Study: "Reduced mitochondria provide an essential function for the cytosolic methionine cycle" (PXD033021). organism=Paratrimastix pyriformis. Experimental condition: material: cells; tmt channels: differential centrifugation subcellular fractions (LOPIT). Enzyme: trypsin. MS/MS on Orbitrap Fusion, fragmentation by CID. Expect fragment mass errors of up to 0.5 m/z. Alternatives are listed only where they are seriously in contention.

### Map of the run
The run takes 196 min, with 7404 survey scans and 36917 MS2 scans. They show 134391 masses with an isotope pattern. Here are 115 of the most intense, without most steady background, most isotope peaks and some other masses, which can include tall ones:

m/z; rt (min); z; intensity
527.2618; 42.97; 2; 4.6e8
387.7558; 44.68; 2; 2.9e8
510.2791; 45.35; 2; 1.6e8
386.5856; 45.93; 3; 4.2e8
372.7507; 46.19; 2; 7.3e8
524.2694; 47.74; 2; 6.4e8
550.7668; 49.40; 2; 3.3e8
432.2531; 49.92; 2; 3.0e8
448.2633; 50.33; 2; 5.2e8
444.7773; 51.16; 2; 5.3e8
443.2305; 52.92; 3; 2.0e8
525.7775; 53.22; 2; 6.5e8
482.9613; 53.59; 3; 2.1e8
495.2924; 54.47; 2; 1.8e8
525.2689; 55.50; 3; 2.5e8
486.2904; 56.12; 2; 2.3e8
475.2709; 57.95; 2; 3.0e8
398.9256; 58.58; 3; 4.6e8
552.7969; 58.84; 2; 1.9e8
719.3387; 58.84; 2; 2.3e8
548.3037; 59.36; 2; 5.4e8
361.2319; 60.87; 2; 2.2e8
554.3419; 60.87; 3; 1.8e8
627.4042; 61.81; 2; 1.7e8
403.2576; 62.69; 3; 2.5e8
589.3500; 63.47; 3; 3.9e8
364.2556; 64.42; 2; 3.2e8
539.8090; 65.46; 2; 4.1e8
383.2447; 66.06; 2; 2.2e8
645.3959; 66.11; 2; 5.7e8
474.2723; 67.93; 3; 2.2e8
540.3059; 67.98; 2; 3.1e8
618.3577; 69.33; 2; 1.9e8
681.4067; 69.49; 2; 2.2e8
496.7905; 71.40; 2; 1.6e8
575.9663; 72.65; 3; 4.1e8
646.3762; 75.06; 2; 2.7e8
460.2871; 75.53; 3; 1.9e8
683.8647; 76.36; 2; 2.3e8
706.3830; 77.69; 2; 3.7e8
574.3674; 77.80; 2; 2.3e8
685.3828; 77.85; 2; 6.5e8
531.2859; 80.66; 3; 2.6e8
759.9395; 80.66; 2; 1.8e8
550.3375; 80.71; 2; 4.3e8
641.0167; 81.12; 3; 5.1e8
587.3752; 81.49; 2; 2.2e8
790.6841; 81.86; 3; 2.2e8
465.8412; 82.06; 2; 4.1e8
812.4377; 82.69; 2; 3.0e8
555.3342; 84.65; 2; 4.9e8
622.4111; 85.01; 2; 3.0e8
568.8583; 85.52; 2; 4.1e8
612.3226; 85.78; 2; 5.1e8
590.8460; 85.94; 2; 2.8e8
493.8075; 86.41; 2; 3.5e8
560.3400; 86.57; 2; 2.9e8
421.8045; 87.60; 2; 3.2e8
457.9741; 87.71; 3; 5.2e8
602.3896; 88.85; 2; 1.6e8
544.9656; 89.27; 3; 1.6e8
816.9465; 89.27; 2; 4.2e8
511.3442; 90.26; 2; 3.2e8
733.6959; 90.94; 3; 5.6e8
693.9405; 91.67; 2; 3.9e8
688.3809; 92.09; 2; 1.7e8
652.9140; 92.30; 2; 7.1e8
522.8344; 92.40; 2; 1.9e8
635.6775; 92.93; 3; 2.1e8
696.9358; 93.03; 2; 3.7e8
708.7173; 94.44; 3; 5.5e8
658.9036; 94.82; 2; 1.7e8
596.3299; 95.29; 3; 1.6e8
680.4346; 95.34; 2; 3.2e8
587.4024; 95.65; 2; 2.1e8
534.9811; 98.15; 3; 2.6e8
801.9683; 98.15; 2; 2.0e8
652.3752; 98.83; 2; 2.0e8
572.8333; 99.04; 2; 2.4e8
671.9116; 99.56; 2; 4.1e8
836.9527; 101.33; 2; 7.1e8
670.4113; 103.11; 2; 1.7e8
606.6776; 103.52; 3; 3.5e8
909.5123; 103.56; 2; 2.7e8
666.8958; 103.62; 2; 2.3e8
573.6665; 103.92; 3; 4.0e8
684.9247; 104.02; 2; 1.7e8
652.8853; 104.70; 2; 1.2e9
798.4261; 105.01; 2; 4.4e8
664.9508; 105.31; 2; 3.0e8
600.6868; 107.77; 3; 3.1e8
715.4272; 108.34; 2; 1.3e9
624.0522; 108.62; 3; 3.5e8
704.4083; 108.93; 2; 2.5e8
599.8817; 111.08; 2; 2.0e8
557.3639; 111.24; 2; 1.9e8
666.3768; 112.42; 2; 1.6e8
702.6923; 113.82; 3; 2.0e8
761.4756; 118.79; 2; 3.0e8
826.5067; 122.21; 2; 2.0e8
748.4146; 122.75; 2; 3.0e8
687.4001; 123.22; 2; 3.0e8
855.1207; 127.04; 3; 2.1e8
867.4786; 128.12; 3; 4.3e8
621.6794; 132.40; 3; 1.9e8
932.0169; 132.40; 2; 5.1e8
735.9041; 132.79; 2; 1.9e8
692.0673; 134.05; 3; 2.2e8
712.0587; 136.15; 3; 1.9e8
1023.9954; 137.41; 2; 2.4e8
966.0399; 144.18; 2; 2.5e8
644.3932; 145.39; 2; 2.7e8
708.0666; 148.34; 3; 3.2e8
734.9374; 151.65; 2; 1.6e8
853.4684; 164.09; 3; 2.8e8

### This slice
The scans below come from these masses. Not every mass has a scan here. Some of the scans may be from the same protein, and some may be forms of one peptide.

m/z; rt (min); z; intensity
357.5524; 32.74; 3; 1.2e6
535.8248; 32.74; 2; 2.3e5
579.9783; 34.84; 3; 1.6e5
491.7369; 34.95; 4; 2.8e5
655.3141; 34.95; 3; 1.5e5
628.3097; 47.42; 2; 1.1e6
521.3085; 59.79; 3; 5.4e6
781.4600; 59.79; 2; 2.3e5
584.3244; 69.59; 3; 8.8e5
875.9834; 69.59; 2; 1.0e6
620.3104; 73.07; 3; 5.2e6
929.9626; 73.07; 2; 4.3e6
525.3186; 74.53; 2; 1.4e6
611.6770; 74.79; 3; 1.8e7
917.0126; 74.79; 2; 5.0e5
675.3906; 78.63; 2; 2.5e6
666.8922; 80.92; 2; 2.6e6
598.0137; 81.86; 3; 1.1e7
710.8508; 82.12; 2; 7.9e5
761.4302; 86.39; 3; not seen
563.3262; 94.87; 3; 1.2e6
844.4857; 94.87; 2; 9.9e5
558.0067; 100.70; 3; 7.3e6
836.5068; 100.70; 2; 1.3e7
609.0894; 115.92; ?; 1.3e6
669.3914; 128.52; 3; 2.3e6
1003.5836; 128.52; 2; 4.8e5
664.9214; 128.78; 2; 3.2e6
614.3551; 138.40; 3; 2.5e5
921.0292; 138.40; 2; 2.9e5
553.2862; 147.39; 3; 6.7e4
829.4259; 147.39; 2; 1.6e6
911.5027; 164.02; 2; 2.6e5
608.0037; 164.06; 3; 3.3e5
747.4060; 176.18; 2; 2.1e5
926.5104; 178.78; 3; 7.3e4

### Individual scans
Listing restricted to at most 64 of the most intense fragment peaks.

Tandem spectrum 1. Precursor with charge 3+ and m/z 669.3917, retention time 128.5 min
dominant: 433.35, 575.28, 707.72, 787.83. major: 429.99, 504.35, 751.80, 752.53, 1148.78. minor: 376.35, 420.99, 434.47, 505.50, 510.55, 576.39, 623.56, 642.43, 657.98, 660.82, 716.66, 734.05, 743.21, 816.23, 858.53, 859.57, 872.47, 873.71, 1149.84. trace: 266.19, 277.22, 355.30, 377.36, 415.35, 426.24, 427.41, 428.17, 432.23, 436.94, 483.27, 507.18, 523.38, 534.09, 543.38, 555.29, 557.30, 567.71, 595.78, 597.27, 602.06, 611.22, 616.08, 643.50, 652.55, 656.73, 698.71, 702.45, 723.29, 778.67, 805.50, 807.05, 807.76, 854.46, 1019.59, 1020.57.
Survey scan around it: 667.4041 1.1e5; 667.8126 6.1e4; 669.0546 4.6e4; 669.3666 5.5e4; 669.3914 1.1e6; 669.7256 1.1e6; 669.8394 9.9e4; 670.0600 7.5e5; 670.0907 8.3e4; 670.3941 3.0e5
Matches: {"(tmt)-SLLVTEFEPSVAAGK(tmt)": 0.99}
Source protein: Aminoacyl tRNA synthase complex-interacting multifunctional protein 1 (PAPYR_3929, A0ABQ8UN33)
Annotated peaks:
m/z 376.35: y1
m/z 433.35: y2
m/z 504.35: y3
m/z 575.28: y4
m/z 858.53: y7
m/z 429.99: y7 2+
m/z 543.38: b3
m/z 642.43: b4
m/z 872.47: b6
m/z 1019.59: b7
m/z 510.55: b7 2+
m/z 1148.78: b8
m/z 716.66: b11 2+
m/z 751.80: b12 2+
m/z 787.83: b13 2+
m/z 816.23: b14 2+
m/z 854.46: b6-H2O
m/z 657.98: b10-H2O 2+
m/z 707.72: b11-H2O 2+
m/z 807.05: b14-H2O 2+
m/z 743.21: b12-H2O 2+ or b5
m/z 377.36: y1 isotope
m/z 434.47: y2 isotope
m/z 505.50: y3 isotope
m/z 576.39: y4 isotope
m/z 643.50: b4 isotope
m/z 859.57: y7 isotope
m/z 1020.57: b7 isotope

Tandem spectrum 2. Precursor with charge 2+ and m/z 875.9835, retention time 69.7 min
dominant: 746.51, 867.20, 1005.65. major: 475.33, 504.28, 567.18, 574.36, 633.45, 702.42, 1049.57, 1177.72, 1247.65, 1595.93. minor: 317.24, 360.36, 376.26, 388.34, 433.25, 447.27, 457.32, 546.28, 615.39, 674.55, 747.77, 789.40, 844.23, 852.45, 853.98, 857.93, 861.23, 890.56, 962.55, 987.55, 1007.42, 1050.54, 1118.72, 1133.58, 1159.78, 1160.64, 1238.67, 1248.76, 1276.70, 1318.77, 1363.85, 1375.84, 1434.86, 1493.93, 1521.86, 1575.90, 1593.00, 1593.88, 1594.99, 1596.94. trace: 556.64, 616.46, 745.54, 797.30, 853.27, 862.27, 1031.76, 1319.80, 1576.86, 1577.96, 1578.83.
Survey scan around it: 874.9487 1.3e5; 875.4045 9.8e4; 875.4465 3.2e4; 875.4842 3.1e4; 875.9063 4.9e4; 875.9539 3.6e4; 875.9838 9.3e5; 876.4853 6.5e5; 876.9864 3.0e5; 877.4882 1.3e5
Matches: {"(tmt)-SASVQSTDIEAGK(tmt)": 0.99}
Source protein: peptidylprolyl isomerase (PAPYR_10369, A0ABQ8UDE8)
Annotated peaks:
m/z 376.26: y1
m/z 433.25: y2
m/z 504.28: y3
m/z 633.45: y4
m/z 746.51: y5
m/z 962.55: y7
m/z 1049.57: y8
m/z 1177.72: y9
m/z 1276.70: y10
m/z 1363.85: y11
m/z 1434.86: y12
m/z 317.24: b1
m/z 388.34: b2
m/z 475.33: b3
m/z 574.36: b4
m/z 702.42: b5
m/z 789.40: b6
m/z 890.56: b7
m/z 1005.65: b8
m/z 1118.72: b9
m/z 1247.65: b10
m/z 1318.77: b11
m/z 1375.84: b12
m/z 615.39: y4-H2O
m/z 1031.76: y8-H2O
m/z 1159.78: y9-H2O
m/z 1160.64: y9-NH3
m/z 457.32: b3-H2O
m/z 987.55: b8-H2O
m/z 360.36: a2
m/z 447.27: a3
m/z 546.28: a4
m/z 674.55: a5
m/z 867.20: precursor-H2O 2+
m/z 1050.54: y8 isotope
m/z 1248.76: b10 isotope
m/z 1319.80: b11 isotope

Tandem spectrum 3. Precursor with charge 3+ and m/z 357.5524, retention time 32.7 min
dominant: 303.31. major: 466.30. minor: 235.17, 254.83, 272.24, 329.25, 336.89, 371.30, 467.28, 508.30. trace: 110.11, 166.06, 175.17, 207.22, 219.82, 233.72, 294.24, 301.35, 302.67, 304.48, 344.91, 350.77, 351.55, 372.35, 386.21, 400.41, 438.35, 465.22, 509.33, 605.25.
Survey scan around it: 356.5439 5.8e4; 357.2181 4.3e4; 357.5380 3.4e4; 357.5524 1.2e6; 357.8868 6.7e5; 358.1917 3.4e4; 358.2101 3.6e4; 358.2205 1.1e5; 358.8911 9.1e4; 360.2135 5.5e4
Matches: {"(tmt)-VHPHVPR": 0.99}
Source protein: Uncharacterized protein (PAPYR_4674, A0ABQ8UJG4)
Annotated peaks:
m/z 272.24: y2
m/z 371.30: y3
m/z 508.30: y4
m/z 254.83: y4 2+
m/z 303.31: y5 2+
m/z 329.25: b1
m/z 466.30: b2
m/z 350.77: b4 2+
m/z 400.41: b5 2+
m/z 438.35: a2
m/z 372.35: y3 isotope
m/z 467.28: b2 isotope
m/z 509.33: y4 isotope

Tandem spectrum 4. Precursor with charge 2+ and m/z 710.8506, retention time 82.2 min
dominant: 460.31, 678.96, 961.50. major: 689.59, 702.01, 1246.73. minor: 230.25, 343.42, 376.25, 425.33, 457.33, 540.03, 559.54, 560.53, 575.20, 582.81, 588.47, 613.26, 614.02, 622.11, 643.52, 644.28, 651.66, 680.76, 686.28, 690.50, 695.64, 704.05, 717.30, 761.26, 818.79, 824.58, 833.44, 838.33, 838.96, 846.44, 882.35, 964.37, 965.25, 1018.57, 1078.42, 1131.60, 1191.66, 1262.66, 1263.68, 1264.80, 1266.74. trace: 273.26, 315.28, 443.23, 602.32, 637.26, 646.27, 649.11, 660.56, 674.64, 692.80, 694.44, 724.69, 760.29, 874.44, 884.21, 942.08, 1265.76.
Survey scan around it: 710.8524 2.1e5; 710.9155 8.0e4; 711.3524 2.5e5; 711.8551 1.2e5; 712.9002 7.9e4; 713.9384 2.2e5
Matches: {"(tmt)-INMEEDGLDR": 0.99}
Source protein: Uncharacterized protein (PAPYR_4674, A0ABQ8UJG4)
Annotated peaks:
m/z 460.31: y4
m/z 575.20: y5
m/z 833.44: y7
m/z 964.37: y8
m/z 1078.42: y9
m/z 343.42: b1
m/z 457.33: b2
m/z 588.47: b3
m/z 717.30: b4
m/z 846.44: b5
m/z 961.50: b6
m/z 1018.57: b7
m/z 1131.60: b8
m/z 1246.73: b9
m/z 273.26: y2-NH3
m/z 443.23: y4-NH3
m/z 686.28: y6-H2O
m/z 315.28: a1
m/z 702.01: precursor-H2O 2+
m/z 965.25: y8 isotope

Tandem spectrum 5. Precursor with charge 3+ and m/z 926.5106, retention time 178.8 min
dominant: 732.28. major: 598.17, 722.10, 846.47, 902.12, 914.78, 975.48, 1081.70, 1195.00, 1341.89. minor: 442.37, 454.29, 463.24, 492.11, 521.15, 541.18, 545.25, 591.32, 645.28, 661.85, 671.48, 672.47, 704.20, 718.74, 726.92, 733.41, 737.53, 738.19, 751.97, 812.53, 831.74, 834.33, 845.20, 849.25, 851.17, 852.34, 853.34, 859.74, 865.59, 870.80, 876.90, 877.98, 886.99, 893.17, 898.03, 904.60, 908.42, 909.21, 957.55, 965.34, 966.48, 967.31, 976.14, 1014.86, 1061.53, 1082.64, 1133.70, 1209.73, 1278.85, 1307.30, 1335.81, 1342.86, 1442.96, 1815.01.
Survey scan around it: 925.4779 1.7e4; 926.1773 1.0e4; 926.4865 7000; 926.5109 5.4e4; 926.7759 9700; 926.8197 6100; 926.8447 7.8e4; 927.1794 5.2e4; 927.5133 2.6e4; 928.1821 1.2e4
Matches: {"(tmt)-VLPGDTLGVLFTGW(kyn)LENPDGSK(tmt)": 0.90}
Source protein: peptidylprolyl isomerase (PAPYR_10369, A0ABQ8UDE8)
Annotated peaks:
m/z 463.24: y2
m/z 732.28: y5
m/z 846.47: y6
m/z 975.48: y7
m/z 545.25: y8 2+
m/z 1278.85: y9
m/z 1335.81: y10
m/z 718.74: y11 2+
m/z 849.25: y13 2+
m/z 442.37: b2
m/z 812.53: b6
m/z 1081.70: b9
m/z 1195.00: b10
m/z 598.17: b10 2+
m/z 1341.89: b11
m/z 671.48: b11 2+
m/z 1442.96: b12
m/z 722.10: b12 2+
m/z 902.12: b15 2+
m/z 966.48: b16 2+
m/z 893.17: b15-H2O 2+
m/z 1014.86: b17-H2O 2+
m/z 957.55: y7-H2O or b16-H2O 2+
m/z 733.41: y5 isotope
m/z 1082.64: b9 isotope
m/z 1342.86: b11 isotope

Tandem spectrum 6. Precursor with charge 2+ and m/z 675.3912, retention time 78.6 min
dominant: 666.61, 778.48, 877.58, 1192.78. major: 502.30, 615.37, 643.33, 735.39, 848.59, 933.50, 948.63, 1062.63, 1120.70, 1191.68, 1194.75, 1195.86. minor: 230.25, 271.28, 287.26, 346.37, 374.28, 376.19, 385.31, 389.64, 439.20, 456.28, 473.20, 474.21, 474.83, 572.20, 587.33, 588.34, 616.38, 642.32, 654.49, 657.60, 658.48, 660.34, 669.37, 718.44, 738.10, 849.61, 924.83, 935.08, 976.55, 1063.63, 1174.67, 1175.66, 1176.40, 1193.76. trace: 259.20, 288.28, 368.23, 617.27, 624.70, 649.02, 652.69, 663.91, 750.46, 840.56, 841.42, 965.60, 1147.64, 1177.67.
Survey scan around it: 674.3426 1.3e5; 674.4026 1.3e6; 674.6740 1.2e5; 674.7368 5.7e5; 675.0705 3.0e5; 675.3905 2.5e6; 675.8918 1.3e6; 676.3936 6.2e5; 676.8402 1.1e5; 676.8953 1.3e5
Matches: {"(tmt)-GSQIYVANLR": 0.99}
Source protein: Cilia- and flagella-associated protein 58 (PAPYR_8556, A0ABQ8UAD3)
Annotated peaks:
m/z 473.20: y4
m/z 735.39: y6
m/z 368.23: y6 2+
m/z 848.59: y7
m/z 976.55: y8
m/z 1063.63: y9
m/z 287.26: b1
m/z 374.28: b2
m/z 502.30: b3
m/z 615.37: b4
m/z 778.48: b5
m/z 877.58: b6
m/z 948.63: b7
m/z 1062.63: b8
m/z 1175.66: b9
m/z 271.28: y2-NH3
m/z 385.31: y3-NH3
m/z 456.28: y4-NH3
m/z 718.44: y6-NH3
m/z 259.20: a1
m/z 346.37: a2
m/z 587.33: a4
m/z 750.46: a5
m/z 1147.64: a9
m/z 666.61: precursor-H2O 2+
m/z 616.38: b4 isotope

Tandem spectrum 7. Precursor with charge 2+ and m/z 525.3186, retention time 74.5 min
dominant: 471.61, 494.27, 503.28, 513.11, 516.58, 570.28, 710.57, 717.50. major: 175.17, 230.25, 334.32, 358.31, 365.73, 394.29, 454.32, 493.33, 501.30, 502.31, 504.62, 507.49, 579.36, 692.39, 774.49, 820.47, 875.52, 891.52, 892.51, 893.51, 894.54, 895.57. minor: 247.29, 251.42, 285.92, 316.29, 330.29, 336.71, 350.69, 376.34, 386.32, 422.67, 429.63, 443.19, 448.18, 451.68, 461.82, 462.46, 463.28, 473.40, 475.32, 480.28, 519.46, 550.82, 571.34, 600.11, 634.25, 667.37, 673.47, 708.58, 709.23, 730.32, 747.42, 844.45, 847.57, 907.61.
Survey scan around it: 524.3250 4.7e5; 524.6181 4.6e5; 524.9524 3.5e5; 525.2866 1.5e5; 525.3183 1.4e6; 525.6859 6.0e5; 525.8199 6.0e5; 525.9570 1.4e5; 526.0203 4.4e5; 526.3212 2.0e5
Matches: {"(tmt)-QIVFGTR": 0.99}
Source protein: Uncharacterized protein (PAPYR_4674, A0ABQ8UJG4)
Annotated peaks:
m/z 175.17: y1
m/z 480.28: y4
m/z 579.36: y5
m/z 692.39: y6
m/z 358.31: b1
m/z 570.28: b3
m/z 717.50: b4
m/z 774.49: b5
m/z 875.52: b6
m/z 463.28: y4-NH3
m/z 454.32: b2-NH3
m/z 330.29: a1
m/z 847.57: a6
m/z 516.58: precursor-H2O 2+
m/z 571.34: b3 isotope

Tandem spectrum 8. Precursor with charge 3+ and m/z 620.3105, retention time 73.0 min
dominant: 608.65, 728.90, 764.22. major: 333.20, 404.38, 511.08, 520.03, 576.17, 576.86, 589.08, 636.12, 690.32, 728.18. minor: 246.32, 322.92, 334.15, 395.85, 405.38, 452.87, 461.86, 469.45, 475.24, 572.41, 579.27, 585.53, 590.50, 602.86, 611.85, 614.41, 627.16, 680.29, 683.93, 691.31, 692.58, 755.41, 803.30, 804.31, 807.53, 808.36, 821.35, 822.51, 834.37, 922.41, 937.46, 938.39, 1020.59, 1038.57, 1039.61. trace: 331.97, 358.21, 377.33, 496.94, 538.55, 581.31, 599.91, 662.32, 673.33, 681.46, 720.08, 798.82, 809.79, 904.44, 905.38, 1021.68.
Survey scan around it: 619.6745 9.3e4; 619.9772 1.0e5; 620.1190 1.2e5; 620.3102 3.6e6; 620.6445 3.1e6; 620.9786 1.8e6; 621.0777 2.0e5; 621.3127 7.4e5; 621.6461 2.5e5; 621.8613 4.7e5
Matches: {"(tmt)-TFTTQETMTNAASAR": 0.99}
Source protein: Glucose-6-phosphate isomerase (GPI, A0SNW8)
Annotated peaks:
m/z 333.20: y3
m/z 404.38: y4
m/z 475.24: y5
m/z 589.08: y6
m/z 690.32: y7
m/z 821.35: y8
m/z 922.41: y9
m/z 461.86: y9 2+
m/z 590.50: y11 2+
m/z 579.27: b3
m/z 680.29: b4
m/z 808.36: b5
m/z 937.46: b6
m/z 469.45: b6 2+
m/z 1038.57: b7
m/z 520.03: b7 2+
m/z 585.53: b8 2+
m/z 636.12: b9 2+
m/z 728.18: b11 2+
m/z 764.22: b12 2+
m/z 807.53: b13 2+
m/z 673.33: y7-NH3
m/z 904.44: y9-H2O
m/z 905.38: y9-NH3
m/z 452.87: y9-H2O 2+
m/z 662.32: b4-H2O
m/z 576.17: b8-H2O 2+
m/z 834.37: b14-H2O 2+ or b14-NH3 2+
m/z 614.41: precursor-H2O 3+
m/z 405.38: y4 isotope
m/z 681.46: b4 isotope
m/z 822.51: y8 isotope
m/z 938.39: b6 isotope

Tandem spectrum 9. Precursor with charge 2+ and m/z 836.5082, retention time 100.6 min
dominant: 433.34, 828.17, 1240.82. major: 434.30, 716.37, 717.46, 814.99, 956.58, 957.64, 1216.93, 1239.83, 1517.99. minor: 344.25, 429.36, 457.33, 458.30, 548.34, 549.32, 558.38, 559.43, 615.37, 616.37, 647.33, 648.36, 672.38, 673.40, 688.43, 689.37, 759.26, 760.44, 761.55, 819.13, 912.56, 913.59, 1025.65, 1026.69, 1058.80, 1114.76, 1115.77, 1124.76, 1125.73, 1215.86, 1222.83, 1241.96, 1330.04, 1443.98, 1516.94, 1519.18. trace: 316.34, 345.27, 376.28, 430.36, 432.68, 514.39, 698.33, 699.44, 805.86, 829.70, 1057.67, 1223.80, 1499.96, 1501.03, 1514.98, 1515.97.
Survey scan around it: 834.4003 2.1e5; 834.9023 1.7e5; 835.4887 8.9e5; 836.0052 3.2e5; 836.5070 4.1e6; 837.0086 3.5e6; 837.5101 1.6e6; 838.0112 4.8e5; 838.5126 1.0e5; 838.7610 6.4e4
Matches: {"(tmt)-NLTGTPVLVDGK(tmt)": 0.99}
Source protein: Glucose-6-phosphate isomerase (GPI, A0SNW8)
Annotated peaks:
m/z 376.28: y1
m/z 433.34: y2
m/z 548.34: y3
m/z 647.33: y4
m/z 760.44: y5
m/z 956.58: y7
m/z 1057.67: y8
m/z 1114.76: y9
m/z 1215.86: y10
m/z 344.25: b1
m/z 457.33: b2
m/z 558.38: b3
m/z 615.37: b4
m/z 716.37: b5
m/z 912.56: b7
m/z 1025.65: b8
m/z 1124.76: b9
m/z 1239.83: b10
m/z 698.33: b5-H2O
m/z 699.44: b5-NH3
m/z 1222.83: b10-NH3
m/z 316.34: a1
m/z 429.36: a2
m/z 688.43: a5
m/z 434.30: y2 isotope
m/z 458.30: b2 isotope
m/z 559.43: b3 isotope
m/z 616.37: b4 isotope
m/z 1223.80: b10-NH3 isotope

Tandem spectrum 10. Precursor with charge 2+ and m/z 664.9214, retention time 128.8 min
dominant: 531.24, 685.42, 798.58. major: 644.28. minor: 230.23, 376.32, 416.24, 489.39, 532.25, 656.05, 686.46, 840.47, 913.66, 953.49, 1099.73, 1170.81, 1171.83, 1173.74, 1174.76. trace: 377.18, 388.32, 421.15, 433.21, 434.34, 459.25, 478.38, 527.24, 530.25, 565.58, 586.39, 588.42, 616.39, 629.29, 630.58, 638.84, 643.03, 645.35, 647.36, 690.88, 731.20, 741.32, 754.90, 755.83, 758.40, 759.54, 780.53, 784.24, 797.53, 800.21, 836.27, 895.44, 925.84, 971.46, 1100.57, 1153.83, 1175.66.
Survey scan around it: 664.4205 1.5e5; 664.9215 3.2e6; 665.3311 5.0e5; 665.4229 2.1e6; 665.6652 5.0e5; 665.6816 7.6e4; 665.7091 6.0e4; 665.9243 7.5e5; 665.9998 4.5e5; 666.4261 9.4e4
Matches: {"(tmt)-WDLPVLK(tmt)": 0.99}
Source protein: Uncharacterized protein (PAPYR_4674, A0ABQ8UJG4)
Annotated peaks:
m/z 376.32: y1
m/z 489.39: y2
m/z 588.42: y3
m/z 685.42: y4
m/z 798.58: y5
m/z 913.66: y6
m/z 416.24: b1
m/z 531.24: b2
m/z 644.28: b3
m/z 741.32: b4
m/z 840.47: b5
m/z 953.49: b6
m/z 388.32: a1
m/z 616.39: a3
m/z 656.05: precursor-H2O 2+
m/z 377.18: y1 isotope
m/z 532.25: b2 isotope
m/z 645.35: b3 isotope
m/z 686.46: y4 isotope

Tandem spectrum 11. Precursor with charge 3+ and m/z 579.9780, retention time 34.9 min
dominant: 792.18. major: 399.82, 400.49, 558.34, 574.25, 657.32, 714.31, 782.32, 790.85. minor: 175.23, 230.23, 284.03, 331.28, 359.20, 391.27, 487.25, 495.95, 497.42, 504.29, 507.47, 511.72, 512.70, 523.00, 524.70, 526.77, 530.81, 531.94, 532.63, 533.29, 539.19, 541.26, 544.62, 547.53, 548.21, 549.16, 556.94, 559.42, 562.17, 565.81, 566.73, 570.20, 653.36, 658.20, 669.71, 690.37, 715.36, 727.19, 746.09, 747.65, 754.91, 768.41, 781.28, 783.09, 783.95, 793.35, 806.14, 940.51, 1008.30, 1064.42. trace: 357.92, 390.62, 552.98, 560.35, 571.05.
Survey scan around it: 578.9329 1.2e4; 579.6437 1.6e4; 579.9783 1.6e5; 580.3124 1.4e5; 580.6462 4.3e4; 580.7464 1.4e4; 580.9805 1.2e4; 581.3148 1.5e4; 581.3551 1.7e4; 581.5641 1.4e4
Matches: {"(tmt)-EQAVGPEQNRPQR": 0.99}
Source protein: Aminoacyl tRNA synthase complex-interacting multifunctional protein 1 (PAPYR_3929, A0ABQ8UN33)
Annotated peaks:
m/z 175.23: y1
m/z 399.82: y6 2+
m/z 690.37: y12 2+
m/z 359.20: b1
m/z 487.25: b2
m/z 558.34: b3
m/z 657.32: b4
m/z 714.31: b5
m/z 940.51: b7
m/z 669.71: b10 2+
m/z 782.32: b12 2+
m/z 653.36: y5-NH3
m/z 331.28: a1
m/z 541.26: y9 2+ or b3-NH3
m/z 574.25: precursor-H2O 3+
m/z 559.42: b3 isotope
m/z 658.20: b4 isotope
m/z 715.36: b5 isotope

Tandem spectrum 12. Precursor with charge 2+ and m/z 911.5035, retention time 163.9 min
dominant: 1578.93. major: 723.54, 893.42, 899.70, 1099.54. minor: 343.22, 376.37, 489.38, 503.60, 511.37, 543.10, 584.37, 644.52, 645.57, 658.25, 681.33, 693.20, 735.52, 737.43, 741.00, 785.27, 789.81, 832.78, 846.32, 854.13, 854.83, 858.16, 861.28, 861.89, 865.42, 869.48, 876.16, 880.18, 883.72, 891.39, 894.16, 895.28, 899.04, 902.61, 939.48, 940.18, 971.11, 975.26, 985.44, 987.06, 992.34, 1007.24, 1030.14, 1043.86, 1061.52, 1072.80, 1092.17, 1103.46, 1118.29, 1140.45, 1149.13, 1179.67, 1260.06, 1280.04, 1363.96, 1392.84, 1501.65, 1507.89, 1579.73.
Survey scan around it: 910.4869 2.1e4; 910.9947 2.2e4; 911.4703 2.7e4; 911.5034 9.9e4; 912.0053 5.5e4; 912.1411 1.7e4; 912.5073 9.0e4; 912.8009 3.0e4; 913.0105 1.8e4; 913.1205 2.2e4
Matches: {"(tmt)-LPALVC(cam)PEGILDAPQ": 0.99}
Source protein: Aminoacyl tRNA synthase complex-interacting multifunctional protein 1 (PAPYR_3929, A0ABQ8UN33)
Annotated peaks:
m/z 939.48: y9
m/z 1099.54: y10
m/z 343.22: b1
m/z 511.37: b3
m/z 723.54: b5
m/z 1392.84: b11
m/z 1507.89: b12
m/z 1578.93: b13
m/z 902.61: precursor-H2O 2+

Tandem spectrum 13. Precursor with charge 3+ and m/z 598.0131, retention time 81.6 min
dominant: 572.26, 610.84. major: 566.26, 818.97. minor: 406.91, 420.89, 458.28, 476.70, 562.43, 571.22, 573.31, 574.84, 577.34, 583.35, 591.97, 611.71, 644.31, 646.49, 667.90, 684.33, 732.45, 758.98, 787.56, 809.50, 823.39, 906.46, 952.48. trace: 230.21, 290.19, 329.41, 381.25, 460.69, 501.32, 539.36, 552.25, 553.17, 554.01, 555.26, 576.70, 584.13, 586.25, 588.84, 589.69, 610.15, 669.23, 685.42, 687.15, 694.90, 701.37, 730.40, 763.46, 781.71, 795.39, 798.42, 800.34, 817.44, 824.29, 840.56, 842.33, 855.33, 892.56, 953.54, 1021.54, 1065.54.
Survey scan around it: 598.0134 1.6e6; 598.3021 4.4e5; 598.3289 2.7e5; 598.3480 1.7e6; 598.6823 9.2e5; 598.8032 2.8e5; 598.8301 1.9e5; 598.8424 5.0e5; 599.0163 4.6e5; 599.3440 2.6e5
Matches: {"(tmt)-VELIRPPADAPAGTR": 0.99}
Source protein: Aminoacyl tRNA synthase complex-interacting multifunctional protein 1 (PAPYR_3929, A0ABQ8UN33)
Annotated peaks:
m/z 501.32: y5
m/z 572.26: y6
m/z 687.15: y7
m/z 855.33: y9
m/z 952.48: y10
m/z 476.70: y10 2+
m/z 667.90: y13 2+
m/z 732.45: y14 2+
m/z 458.28: b2
m/z 571.22: b3
m/z 684.33: b4
m/z 840.56: b5
m/z 420.89: b5 2+
m/z 610.84: b9 2+
m/z 646.49: b10 2+
m/z 694.90: b11 2+
m/z 730.40: b12 2+
m/z 758.98: b13 2+
m/z 809.50: b14 2+
m/z 573.31: y6 isotope
m/z 685.42: b4 isotope
m/z 953.54: y10 isotope

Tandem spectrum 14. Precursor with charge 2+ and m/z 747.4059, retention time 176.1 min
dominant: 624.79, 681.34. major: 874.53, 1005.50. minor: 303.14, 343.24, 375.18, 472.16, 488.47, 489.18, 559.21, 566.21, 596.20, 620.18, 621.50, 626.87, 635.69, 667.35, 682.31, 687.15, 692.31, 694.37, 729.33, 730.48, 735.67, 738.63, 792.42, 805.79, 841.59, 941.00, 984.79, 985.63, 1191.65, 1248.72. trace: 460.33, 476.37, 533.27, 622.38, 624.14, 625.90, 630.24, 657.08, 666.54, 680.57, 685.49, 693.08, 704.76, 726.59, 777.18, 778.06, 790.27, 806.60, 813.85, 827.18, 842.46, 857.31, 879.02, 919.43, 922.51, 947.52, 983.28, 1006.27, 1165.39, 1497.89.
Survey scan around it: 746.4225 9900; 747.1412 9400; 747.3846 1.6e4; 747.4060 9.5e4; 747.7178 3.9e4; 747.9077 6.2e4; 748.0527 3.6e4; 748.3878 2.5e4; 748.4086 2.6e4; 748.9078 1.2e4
Matches: {"(tmt)-VFVEGIMWGIN": 0.99}
Source protein: Glucose-6-phosphate isomerase (GPI, A0SNW8)
Annotated peaks:
m/z 303.14: y3
m/z 489.18: y4
m/z 620.18: y5
m/z 790.27: y7
m/z 919.43: y8
m/z 476.37: b2
m/z 874.53: b6
m/z 1005.50: b7
m/z 1191.65: b8
m/z 1248.72: b9
m/z 472.16: y4-NH3

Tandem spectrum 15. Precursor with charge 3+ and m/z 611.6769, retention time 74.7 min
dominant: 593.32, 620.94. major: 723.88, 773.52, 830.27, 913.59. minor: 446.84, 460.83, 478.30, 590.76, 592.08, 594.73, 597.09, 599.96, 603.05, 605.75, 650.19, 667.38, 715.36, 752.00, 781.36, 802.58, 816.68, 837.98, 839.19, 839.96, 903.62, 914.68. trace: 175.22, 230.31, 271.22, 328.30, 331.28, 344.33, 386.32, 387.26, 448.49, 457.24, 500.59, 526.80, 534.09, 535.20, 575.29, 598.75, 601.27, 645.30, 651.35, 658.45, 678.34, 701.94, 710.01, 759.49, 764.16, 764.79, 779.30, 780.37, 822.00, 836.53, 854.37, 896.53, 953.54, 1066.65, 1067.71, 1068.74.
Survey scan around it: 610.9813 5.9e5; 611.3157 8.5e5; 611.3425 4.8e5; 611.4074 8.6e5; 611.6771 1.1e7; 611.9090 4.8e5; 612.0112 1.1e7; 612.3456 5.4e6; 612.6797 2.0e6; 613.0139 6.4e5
Matches: {"(tmt)-TFDGNRPTNTIVLR": 0.99}
Source protein: Glucose-6-phosphate isomerase (GPI, A0SNW8)
Annotated peaks:
m/z 175.22: y1
m/z 387.26: y3
m/z 601.27: y5
m/z 715.36: y6
m/z 816.68: y7
m/z 913.59: y8
m/z 457.24: y8 2+
m/z 592.08: y10 2+
m/z 620.94: y11 2+
m/z 678.34: y12 2+
m/z 752.00: y13 2+
m/z 331.28: b1
m/z 478.30: b2
m/z 593.32: b3
m/z 650.19: b4
m/z 460.83: b6 2+
m/z 667.38: b10 2+
m/z 723.88: b11 2+
m/z 773.52: b12 2+
m/z 830.27: b13 2+
m/z 271.22: y2-NH3
m/z 575.29: b3-H2O
m/z 605.75: precursor-H2O 3+
m/z 651.35: b4 isotope
m/z 914.68: y8 isotope

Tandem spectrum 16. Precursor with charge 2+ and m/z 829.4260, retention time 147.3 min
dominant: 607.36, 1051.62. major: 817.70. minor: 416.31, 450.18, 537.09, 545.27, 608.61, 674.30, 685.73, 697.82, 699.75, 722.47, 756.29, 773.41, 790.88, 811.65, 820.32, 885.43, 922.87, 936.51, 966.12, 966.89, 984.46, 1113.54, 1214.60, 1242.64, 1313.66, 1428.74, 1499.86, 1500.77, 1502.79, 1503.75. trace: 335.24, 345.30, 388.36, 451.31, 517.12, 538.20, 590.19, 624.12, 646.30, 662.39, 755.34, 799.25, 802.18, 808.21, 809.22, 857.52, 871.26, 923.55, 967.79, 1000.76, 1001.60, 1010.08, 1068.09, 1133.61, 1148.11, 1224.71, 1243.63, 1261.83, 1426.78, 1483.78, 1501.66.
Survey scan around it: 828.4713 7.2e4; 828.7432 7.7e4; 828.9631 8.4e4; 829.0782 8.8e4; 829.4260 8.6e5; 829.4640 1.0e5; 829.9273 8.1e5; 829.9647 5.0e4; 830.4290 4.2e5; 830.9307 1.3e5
Matches: {"(tmt)-WEEVYDYVLGR": 0.99}
Source protein: Uncharacterized protein (PAPYR_4674, A0ABQ8UJG4)
Annotated peaks:
m/z 345.30: y3
m/z 607.36: y5
m/z 722.47: y6
m/z 885.43: y7
m/z 984.46: y8
m/z 1113.54: y9
m/z 1242.64: y10
m/z 416.31: b1
m/z 545.27: b2
m/z 674.30: b3
m/z 773.41: b4
m/z 936.51: b5
m/z 1051.62: b6
m/z 1214.60: b7
m/z 1313.66: b8
m/z 1426.78: b9
m/z 1483.78: b10
m/z 1224.71: y10-H2O
m/z 755.34: b4-H2O
m/z 388.36: a1
m/z 646.30: a3
m/z 820.32: precursor-H2O 2+
m/z 1243.63: y10 isotope

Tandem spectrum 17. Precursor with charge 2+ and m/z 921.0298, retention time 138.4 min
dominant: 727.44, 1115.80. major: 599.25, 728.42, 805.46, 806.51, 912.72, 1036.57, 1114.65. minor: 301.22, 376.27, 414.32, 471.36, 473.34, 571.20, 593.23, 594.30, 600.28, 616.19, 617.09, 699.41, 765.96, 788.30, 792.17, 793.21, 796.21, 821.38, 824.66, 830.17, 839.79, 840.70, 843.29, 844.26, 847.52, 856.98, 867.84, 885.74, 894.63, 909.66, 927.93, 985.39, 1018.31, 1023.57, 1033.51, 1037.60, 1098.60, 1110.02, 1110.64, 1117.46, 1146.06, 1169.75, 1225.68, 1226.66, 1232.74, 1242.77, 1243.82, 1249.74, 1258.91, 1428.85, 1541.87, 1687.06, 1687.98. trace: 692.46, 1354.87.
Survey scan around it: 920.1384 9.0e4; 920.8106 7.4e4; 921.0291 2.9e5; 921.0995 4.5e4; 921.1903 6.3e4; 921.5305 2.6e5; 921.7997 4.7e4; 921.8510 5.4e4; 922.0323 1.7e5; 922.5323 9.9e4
Matches: {"(tmt)-ALGQQPPDLVGLFTR": 0.99}
Source protein: Aminoacyl tRNA synthase complex-interacting multifunctional protein 1 (PAPYR_3929, A0ABQ8UN33)
Annotated peaks:
m/z 593.23: y5
m/z 692.46: y6
m/z 805.46: y7
m/z 1114.65: y10
m/z 1242.77: y11
m/z 301.22: b1
m/z 414.32: b2
m/z 471.36: b3
m/z 599.25: b4
m/z 727.44: b5
m/z 824.66: b6
m/z 1036.57: b8
m/z 1225.68: y11-NH3
m/z 699.41: a5
m/z 728.42: b5 isotope
m/z 1037.60: b8 isotope
m/z 1226.66: y11-NH3 isotope
m/z 1243.82: y11 isotope

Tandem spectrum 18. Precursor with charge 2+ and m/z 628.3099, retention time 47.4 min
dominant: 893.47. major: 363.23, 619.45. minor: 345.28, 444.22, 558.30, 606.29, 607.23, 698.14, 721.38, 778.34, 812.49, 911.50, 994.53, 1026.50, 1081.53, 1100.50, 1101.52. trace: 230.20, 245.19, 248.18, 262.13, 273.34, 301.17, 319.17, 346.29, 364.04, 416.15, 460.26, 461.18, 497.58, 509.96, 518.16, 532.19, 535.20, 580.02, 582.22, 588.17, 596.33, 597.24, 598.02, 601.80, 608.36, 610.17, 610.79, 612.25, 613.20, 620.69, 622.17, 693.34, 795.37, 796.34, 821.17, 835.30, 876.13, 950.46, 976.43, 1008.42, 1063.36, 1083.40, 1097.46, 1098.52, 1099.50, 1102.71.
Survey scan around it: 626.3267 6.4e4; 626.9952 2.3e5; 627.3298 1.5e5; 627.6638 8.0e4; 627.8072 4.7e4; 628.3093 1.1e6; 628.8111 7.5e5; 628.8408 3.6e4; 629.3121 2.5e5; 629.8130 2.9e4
Matches: {"(tmt)-DVNYGDTSR": 0.99}
Source protein: Small-subunit processome (PAPYR_8964, A0ABQ8UCZ9)
Annotated peaks:
m/z 262.13: y2
m/z 363.23: y3
m/z 535.20: y5
m/z 812.49: y7
m/z 911.50: y8
m/z 345.28: b1
m/z 444.22: b2
m/z 558.30: b3
m/z 721.38: b4
m/z 778.34: b5
m/z 893.47: b6
m/z 994.53: b7
m/z 1081.53: b8
m/z 245.19: y2-NH3
m/z 795.37: y7-NH3
m/z 416.15: a2
m/z 619.45: precursor-H2O 2+
m/z 364.04: y3 isotope

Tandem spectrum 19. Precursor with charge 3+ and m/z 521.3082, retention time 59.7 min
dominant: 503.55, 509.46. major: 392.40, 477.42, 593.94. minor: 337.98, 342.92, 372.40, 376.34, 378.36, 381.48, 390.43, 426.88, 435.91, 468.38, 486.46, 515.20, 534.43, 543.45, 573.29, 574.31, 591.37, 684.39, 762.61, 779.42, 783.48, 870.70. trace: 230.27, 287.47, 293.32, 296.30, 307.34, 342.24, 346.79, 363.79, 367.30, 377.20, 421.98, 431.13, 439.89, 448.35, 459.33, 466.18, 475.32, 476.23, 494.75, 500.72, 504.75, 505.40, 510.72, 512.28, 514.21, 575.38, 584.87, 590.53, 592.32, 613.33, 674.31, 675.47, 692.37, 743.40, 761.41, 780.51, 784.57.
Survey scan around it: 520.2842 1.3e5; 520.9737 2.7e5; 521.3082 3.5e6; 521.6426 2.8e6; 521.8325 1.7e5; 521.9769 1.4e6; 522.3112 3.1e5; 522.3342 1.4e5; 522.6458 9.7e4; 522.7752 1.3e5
Matches: {"(tmt)-HFVAVSTNTK(tmt)": 0.99}
Source protein: Glucose-6-phosphate isomerase (GPI, A0SNW8)
Annotated peaks:
m/z 376.34: y1
m/z 477.42: y2
m/z 591.37: y3
m/z 692.37: y4
m/z 346.79: y4 2+
m/z 779.42: y5
m/z 390.43: y5 2+
m/z 439.89: y6 2+
m/z 613.33: b3
m/z 307.34: b3 2+
m/z 684.39: b4
m/z 342.92: b4 2+
m/z 783.48: b5
m/z 392.40: b5 2+
m/z 435.91: b6 2+
m/z 486.46: b7 2+
m/z 543.45: b8 2+
m/z 593.94: b9 2+
m/z 459.33: y2-H2O
m/z 573.29: y3-H2O
m/z 574.31: y3-NH3
m/z 674.31: y4-H2O
m/z 675.47: y4-NH3
m/z 761.41: y5-H2O
m/z 426.88: b6-H2O 2+
m/z 584.87: b9-H2O 2+
m/z 377.20: y1 isotope
m/z 575.38: y3-NH3 isotope
m/z 592.32: y3 isotope
m/z 780.51: y5 isotope
m/z 784.57: b5 isotope

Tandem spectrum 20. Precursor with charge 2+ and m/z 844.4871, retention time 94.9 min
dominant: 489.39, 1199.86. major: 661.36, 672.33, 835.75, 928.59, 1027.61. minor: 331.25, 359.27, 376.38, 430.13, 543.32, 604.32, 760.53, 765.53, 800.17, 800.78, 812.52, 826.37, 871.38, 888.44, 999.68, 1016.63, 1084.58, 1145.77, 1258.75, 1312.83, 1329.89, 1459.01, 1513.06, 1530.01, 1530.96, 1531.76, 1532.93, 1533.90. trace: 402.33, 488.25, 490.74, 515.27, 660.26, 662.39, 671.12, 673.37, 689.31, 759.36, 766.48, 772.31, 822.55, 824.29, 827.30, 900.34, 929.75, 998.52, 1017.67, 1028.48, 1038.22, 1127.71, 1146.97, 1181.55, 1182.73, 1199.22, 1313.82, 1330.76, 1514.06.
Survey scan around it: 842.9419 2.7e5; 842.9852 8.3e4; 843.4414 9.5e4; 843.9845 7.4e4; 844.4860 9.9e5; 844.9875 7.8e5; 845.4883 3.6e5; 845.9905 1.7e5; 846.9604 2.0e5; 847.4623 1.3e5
Matches: {"(tmt)-EALEQQVGDLK(tmt)": 0.99}
Source protein: Cilia- and flagella-associated protein 58 (PAPYR_8556, A0ABQ8UAD3)
Annotated peaks:
m/z 376.38: y1
m/z 489.39: y2
m/z 604.32: y3
m/z 661.36: y4
m/z 760.53: y5
m/z 888.44: y6
m/z 1016.63: y7
m/z 1145.77: y8
m/z 1258.75: y9
m/z 1329.89: y10
m/z 359.27: b1
m/z 430.13: b2
m/z 543.32: b3
m/z 672.33: b4
m/z 928.59: b6
m/z 1027.61: b7
m/z 1084.58: b8
m/z 1199.86: b9
m/z 1312.83: b10
m/z 998.52: y7-H2O
m/z 1127.71: y8-H2O
m/z 1181.55: b9-H2O
m/z 1182.73: b9-NH3
m/z 331.25: a1
m/z 402.33: a2
m/z 515.27: a3
m/z 999.68: y7-NH3 or a7
m/z 835.75: precursor-H2O 2+
m/z 662.39: y4 isotope
m/z 673.37: b4 isotope
m/z 929.75: b6 isotope
m/z 1017.67: y7 isotope
m/z 1028.48: b7 isotope
m/z 1313.82: b10 isotope
m/z 1330.76: y10 isotope

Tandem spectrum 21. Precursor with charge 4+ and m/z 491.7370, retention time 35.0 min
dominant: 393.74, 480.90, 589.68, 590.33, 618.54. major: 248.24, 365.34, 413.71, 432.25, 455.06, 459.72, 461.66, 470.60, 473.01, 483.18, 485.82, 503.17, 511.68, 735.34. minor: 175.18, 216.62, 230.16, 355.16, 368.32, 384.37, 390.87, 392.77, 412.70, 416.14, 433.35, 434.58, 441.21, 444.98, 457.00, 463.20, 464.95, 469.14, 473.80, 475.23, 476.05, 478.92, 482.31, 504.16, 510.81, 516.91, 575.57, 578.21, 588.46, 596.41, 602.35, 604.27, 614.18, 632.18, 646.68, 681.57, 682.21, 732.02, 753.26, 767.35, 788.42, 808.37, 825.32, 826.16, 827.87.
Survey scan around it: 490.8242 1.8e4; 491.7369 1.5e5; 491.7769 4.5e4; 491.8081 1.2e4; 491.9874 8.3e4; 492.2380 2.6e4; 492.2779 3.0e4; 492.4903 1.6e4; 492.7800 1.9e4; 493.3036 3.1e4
Matches: {"(tmt)-GEGEADRPHGPEAPC(cam)R": 0.99}
Source protein: Conserved oligomeric Golgi complex subunit 1 (COG1) (PAPYR_441, A0ABQ8V0K5)
Annotated peaks:
m/z 175.18: y1
m/z 432.25: y3
m/z 216.62: y3 2+
m/z 503.17: y4
m/z 632.18: y5
m/z 365.34: y6 2+
m/z 510.81: y9 2+
m/z 646.68: y11 2+
m/z 682.21: y12 2+
m/z 516.91: y14 3+
m/z 416.14: b2
m/z 602.35: b4
m/z 788.42: b6
m/z 589.68: b9 2+
m/z 618.54: b10 2+
m/z 412.70: b10 3+
m/z 511.68: b13 3+
m/z 614.18: y5-H2O
m/z 393.74: b9 3+ or y7 2+
m/z 473.01: b3 or b7 2+
m/z 433.35: y3 isotope
m/z 504.16: y4 isotope

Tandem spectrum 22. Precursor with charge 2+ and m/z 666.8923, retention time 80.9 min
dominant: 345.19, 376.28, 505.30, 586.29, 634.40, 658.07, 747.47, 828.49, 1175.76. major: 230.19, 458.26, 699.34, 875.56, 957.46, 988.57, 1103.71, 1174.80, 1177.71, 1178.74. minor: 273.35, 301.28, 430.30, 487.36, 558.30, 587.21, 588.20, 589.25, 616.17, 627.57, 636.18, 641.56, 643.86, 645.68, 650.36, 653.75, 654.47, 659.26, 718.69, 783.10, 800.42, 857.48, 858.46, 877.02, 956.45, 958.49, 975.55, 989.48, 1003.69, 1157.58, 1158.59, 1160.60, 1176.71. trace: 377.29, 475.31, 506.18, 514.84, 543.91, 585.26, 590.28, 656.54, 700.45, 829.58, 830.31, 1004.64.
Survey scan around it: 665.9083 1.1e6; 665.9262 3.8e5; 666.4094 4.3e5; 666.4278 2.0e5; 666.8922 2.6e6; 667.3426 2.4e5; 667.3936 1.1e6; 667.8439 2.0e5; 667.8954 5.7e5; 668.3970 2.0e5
Matches: {"(tmt)-DLQLEEK(tmt)": 0.99}
Source protein: Cilia- and flagella-associated protein 58 (PAPYR_8556, A0ABQ8UAD3)
Annotated peaks:
m/z 376.28: y1
m/z 505.30: y2
m/z 634.40: y3
m/z 747.47: y4
m/z 875.56: y5
m/z 988.57: y6
m/z 345.19: b1
m/z 458.26: b2
m/z 586.29: b3
m/z 699.34: b4
m/z 828.49: b5
m/z 957.46: b6
m/z 487.36: y2-H2O
m/z 857.48: y5-H2O
m/z 858.46: y5-NH3
m/z 430.30: a2
m/z 558.30: a3
m/z 800.42: a5
m/z 658.07: precursor-H2O 2+
m/z 377.29: y1 isotope
m/z 506.18: y2 isotope
m/z 587.21: b3 isotope
m/z 700.45: b4 isotope
m/z 829.58: b5 isotope
m/z 958.49: b6 isotope
m/z 989.48: y6 isotope

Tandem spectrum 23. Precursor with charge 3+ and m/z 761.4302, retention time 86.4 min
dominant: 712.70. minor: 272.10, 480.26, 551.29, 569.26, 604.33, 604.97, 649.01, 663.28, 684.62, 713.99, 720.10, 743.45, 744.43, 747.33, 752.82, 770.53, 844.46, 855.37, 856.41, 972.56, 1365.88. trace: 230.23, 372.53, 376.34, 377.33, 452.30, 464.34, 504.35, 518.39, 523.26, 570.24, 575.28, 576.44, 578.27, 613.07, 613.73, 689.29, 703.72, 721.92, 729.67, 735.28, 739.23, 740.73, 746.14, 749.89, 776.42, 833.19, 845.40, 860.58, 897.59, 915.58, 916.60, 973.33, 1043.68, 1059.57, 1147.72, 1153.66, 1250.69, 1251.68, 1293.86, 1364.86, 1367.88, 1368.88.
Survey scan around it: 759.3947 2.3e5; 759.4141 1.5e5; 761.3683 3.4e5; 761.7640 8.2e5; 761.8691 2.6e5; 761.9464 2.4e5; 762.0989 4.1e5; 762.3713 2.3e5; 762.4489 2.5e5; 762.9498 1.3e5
Matches: {"(tmt)-VDTPAPATATAAAATPAAQK(tmt)": 0.90}
Source protein: peptidylprolyl isomerase (PAPYR_10369, A0ABQ8UDE8)
Annotated peaks:
m/z 376.34: y1
m/z 504.35: y2
m/z 575.28: y3
m/z 743.45: y5
m/z 844.46: y6
m/z 915.58: y7
m/z 649.01: b12 2+
m/z 1367.88: b13
m/z 684.62: b13 2+
m/z 720.10: b14 2+
m/z 770.53: b15 2+
m/z 897.59: y7-H2O
m/z 604.33: b11-H2O 2+
m/z 569.26: b10-H2O 2+ or b10-NH3 2+
m/z 744.43: y5 isotope
m/z 845.40: y6 isotope
m/z 1368.88: b13 isotope

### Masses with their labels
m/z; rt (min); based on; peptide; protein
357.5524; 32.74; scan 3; (tmt)-VHPHVPR; Uncharacterized protein (A0ABQ8UJG4)
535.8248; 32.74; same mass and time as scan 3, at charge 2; (tmt)-VHPHVPR; Uncharacterized protein (A0ABQ8UJG4)
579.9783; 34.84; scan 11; (tmt)-EQAVGPEQNRPQR; Aminoacyl tRNA synthase complex-interacting multifunctional protein 1 (A0ABQ8UN33)
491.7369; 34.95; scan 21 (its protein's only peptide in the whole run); (tmt)-GEGEADRPHGPEAPC(cam)R; Conserved oligomeric Golgi complex subunit 1 (COG1) (A0ABQ8V0K5) (rests on one peptide)
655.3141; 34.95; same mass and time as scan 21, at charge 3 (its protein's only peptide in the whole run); (tmt)-GEGEADRPHGPEAPC(cam)R; Conserved oligomeric Golgi complex subunit 1 (COG1) (A0ABQ8V0K5) (rests on one peptide)
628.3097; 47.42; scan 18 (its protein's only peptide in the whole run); (tmt)-DVNYGDTSR; Small-subunit processome (A0ABQ8UCZ9) (rests on one peptide)
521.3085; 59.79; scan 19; (tmt)-HFVAVSTNTK(tmt); GPI
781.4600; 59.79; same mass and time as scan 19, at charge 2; (tmt)-HFVAVSTNTK(tmt); GPI
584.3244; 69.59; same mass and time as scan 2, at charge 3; (tmt)-SASVQSTDIEAGK(tmt); peptidylprolyl isomerase (A0ABQ8UDE8)
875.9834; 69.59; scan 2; (tmt)-SASVQSTDIEAGK(tmt); peptidylprolyl isomerase (A0ABQ8UDE8)
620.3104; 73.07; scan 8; (tmt)-TFTTQETMTNAASAR; GPI
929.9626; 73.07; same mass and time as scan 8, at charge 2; (tmt)-TFTTQETMTNAASAR; GPI
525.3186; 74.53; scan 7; (tmt)-QIVFGTR; Uncharacterized protein (A0ABQ8UJG4)
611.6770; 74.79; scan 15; (tmt)-TFDGNRPTNTIVLR; GPI
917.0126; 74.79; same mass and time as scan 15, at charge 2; (tmt)-TFDGNRPTNTIVLR; GPI
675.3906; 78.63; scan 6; (tmt)-GSQIYVANLR; Cilia- and flagella-associated protein 58 (A0ABQ8UAD3)
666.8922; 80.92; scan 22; (tmt)-DLQLEEK(tmt); Cilia- and flagella-associated protein 58 (A0ABQ8UAD3)
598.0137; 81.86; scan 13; (tmt)-VELIRPPADAPAGTR; Aminoacyl tRNA synthase complex-interacting multifunctional protein 1 (A0ABQ8UN33)
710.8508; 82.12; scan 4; (tmt)-INMEEDGLDR; Uncharacterized protein (A0ABQ8UJG4)
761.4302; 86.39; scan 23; (tmt)-VDTPAPATATAAAATPAAQK(tmt); peptidylprolyl isomerase (A0ABQ8UDE8)
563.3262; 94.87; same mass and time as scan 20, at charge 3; (tmt)-EALEQQVGDLK(tmt); Cilia- and flagella-associated protein 58 (A0ABQ8UAD3)
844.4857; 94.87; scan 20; (tmt)-EALEQQVGDLK(tmt); Cilia- and flagella-associated protein 58 (A0ABQ8UAD3)
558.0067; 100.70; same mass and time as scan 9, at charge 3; (tmt)-NLTGTPVLVDGK(tmt); GPI
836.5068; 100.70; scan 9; (tmt)-NLTGTPVLVDGK(tmt); GPI
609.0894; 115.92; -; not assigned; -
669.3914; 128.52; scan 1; (tmt)-SLLVTEFEPSVAAGK(tmt); Aminoacyl tRNA synthase complex-interacting multifunctional protein 1 (A0ABQ8UN33)
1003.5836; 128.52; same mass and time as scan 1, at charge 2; (tmt)-SLLVTEFEPSVAAGK(tmt); Aminoacyl tRNA synthase complex-interacting multifunctional protein 1 (A0ABQ8UN33)
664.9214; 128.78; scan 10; (tmt)-WDLPVLK(tmt); Uncharacterized protein (A0ABQ8UJG4)
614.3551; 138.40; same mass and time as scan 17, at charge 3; (tmt)-ALGQQPPDLVGLFTR; Aminoacyl tRNA synthase complex-interacting multifunctional protein 1 (A0ABQ8UN33)
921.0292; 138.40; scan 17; (tmt)-ALGQQPPDLVGLFTR; Aminoacyl tRNA synthase complex-interacting multifunctional protein 1 (A0ABQ8UN33)
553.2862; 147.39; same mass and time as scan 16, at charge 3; (tmt)-WEEVYDYVLGR; Uncharacterized protein (A0ABQ8UJG4)
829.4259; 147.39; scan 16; (tmt)-WEEVYDYVLGR; Uncharacterized protein (A0ABQ8UJG4)
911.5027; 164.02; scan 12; (tmt)-LPALVC(cam)PEGILDAPQ; Aminoacyl tRNA synthase complex-interacting multifunctional protein 1 (A0ABQ8UN33)
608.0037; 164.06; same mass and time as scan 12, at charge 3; (tmt)-LPALVC(cam)PEGILDAPQ; Aminoacyl tRNA synthase complex-interacting multifunctional protein 1 (A0ABQ8UN33)
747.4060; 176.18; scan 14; (tmt)-VFVEGIMWGIN; GPI
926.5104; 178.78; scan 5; (tmt)-VLPGDTLGVLFTGW(kyn)LENPDGSK(tmt); peptidylprolyl isomerase (A0ABQ8UDE8)

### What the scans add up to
- Scans 1, 11, 12, 13 and 17: 5 peptides of Aminoacyl tRNA synthase complex-interacting multifunctional protein 1 (PAPYR_3929, A0ABQ8UN33). These scans cover residues 52-66, 96-110, 392-406, 607-619 and 862-876 of its 1817 residues.
- Scans 2, 5 and 23: 3 peptides of peptidylprolyl isomerase (PAPYR_10369, A0ABQ8UDE8). These scans cover residues 48-67, 171-183 and 188-209 of its 331 residues.
- Scans 3, 4, 7, 10 and 16: 5 peptides of Uncharacterized protein (PAPYR_4674, A0ABQ8UJG4). These scans cover residues 251-257, 334-340, 394-403, 490-500 and 584-590 of its 595 residues.
- Scans 6, 20 and 22: 3 peptides of Cilia- and flagella-associated protein 58 (PAPYR_8556, A0ABQ8UAD3). These scans cover residues 184-194, 629-638 and 791-797 of its 910 residues.
- Scans 8, 9, 14, 15 and 19: 5 peptides of Glucose-6-phosphate isomerase (GPI, A0SNW8). These scans cover residues 97-108, 203-217, 233-242, 457-470 and 488-498 of its 548 residues.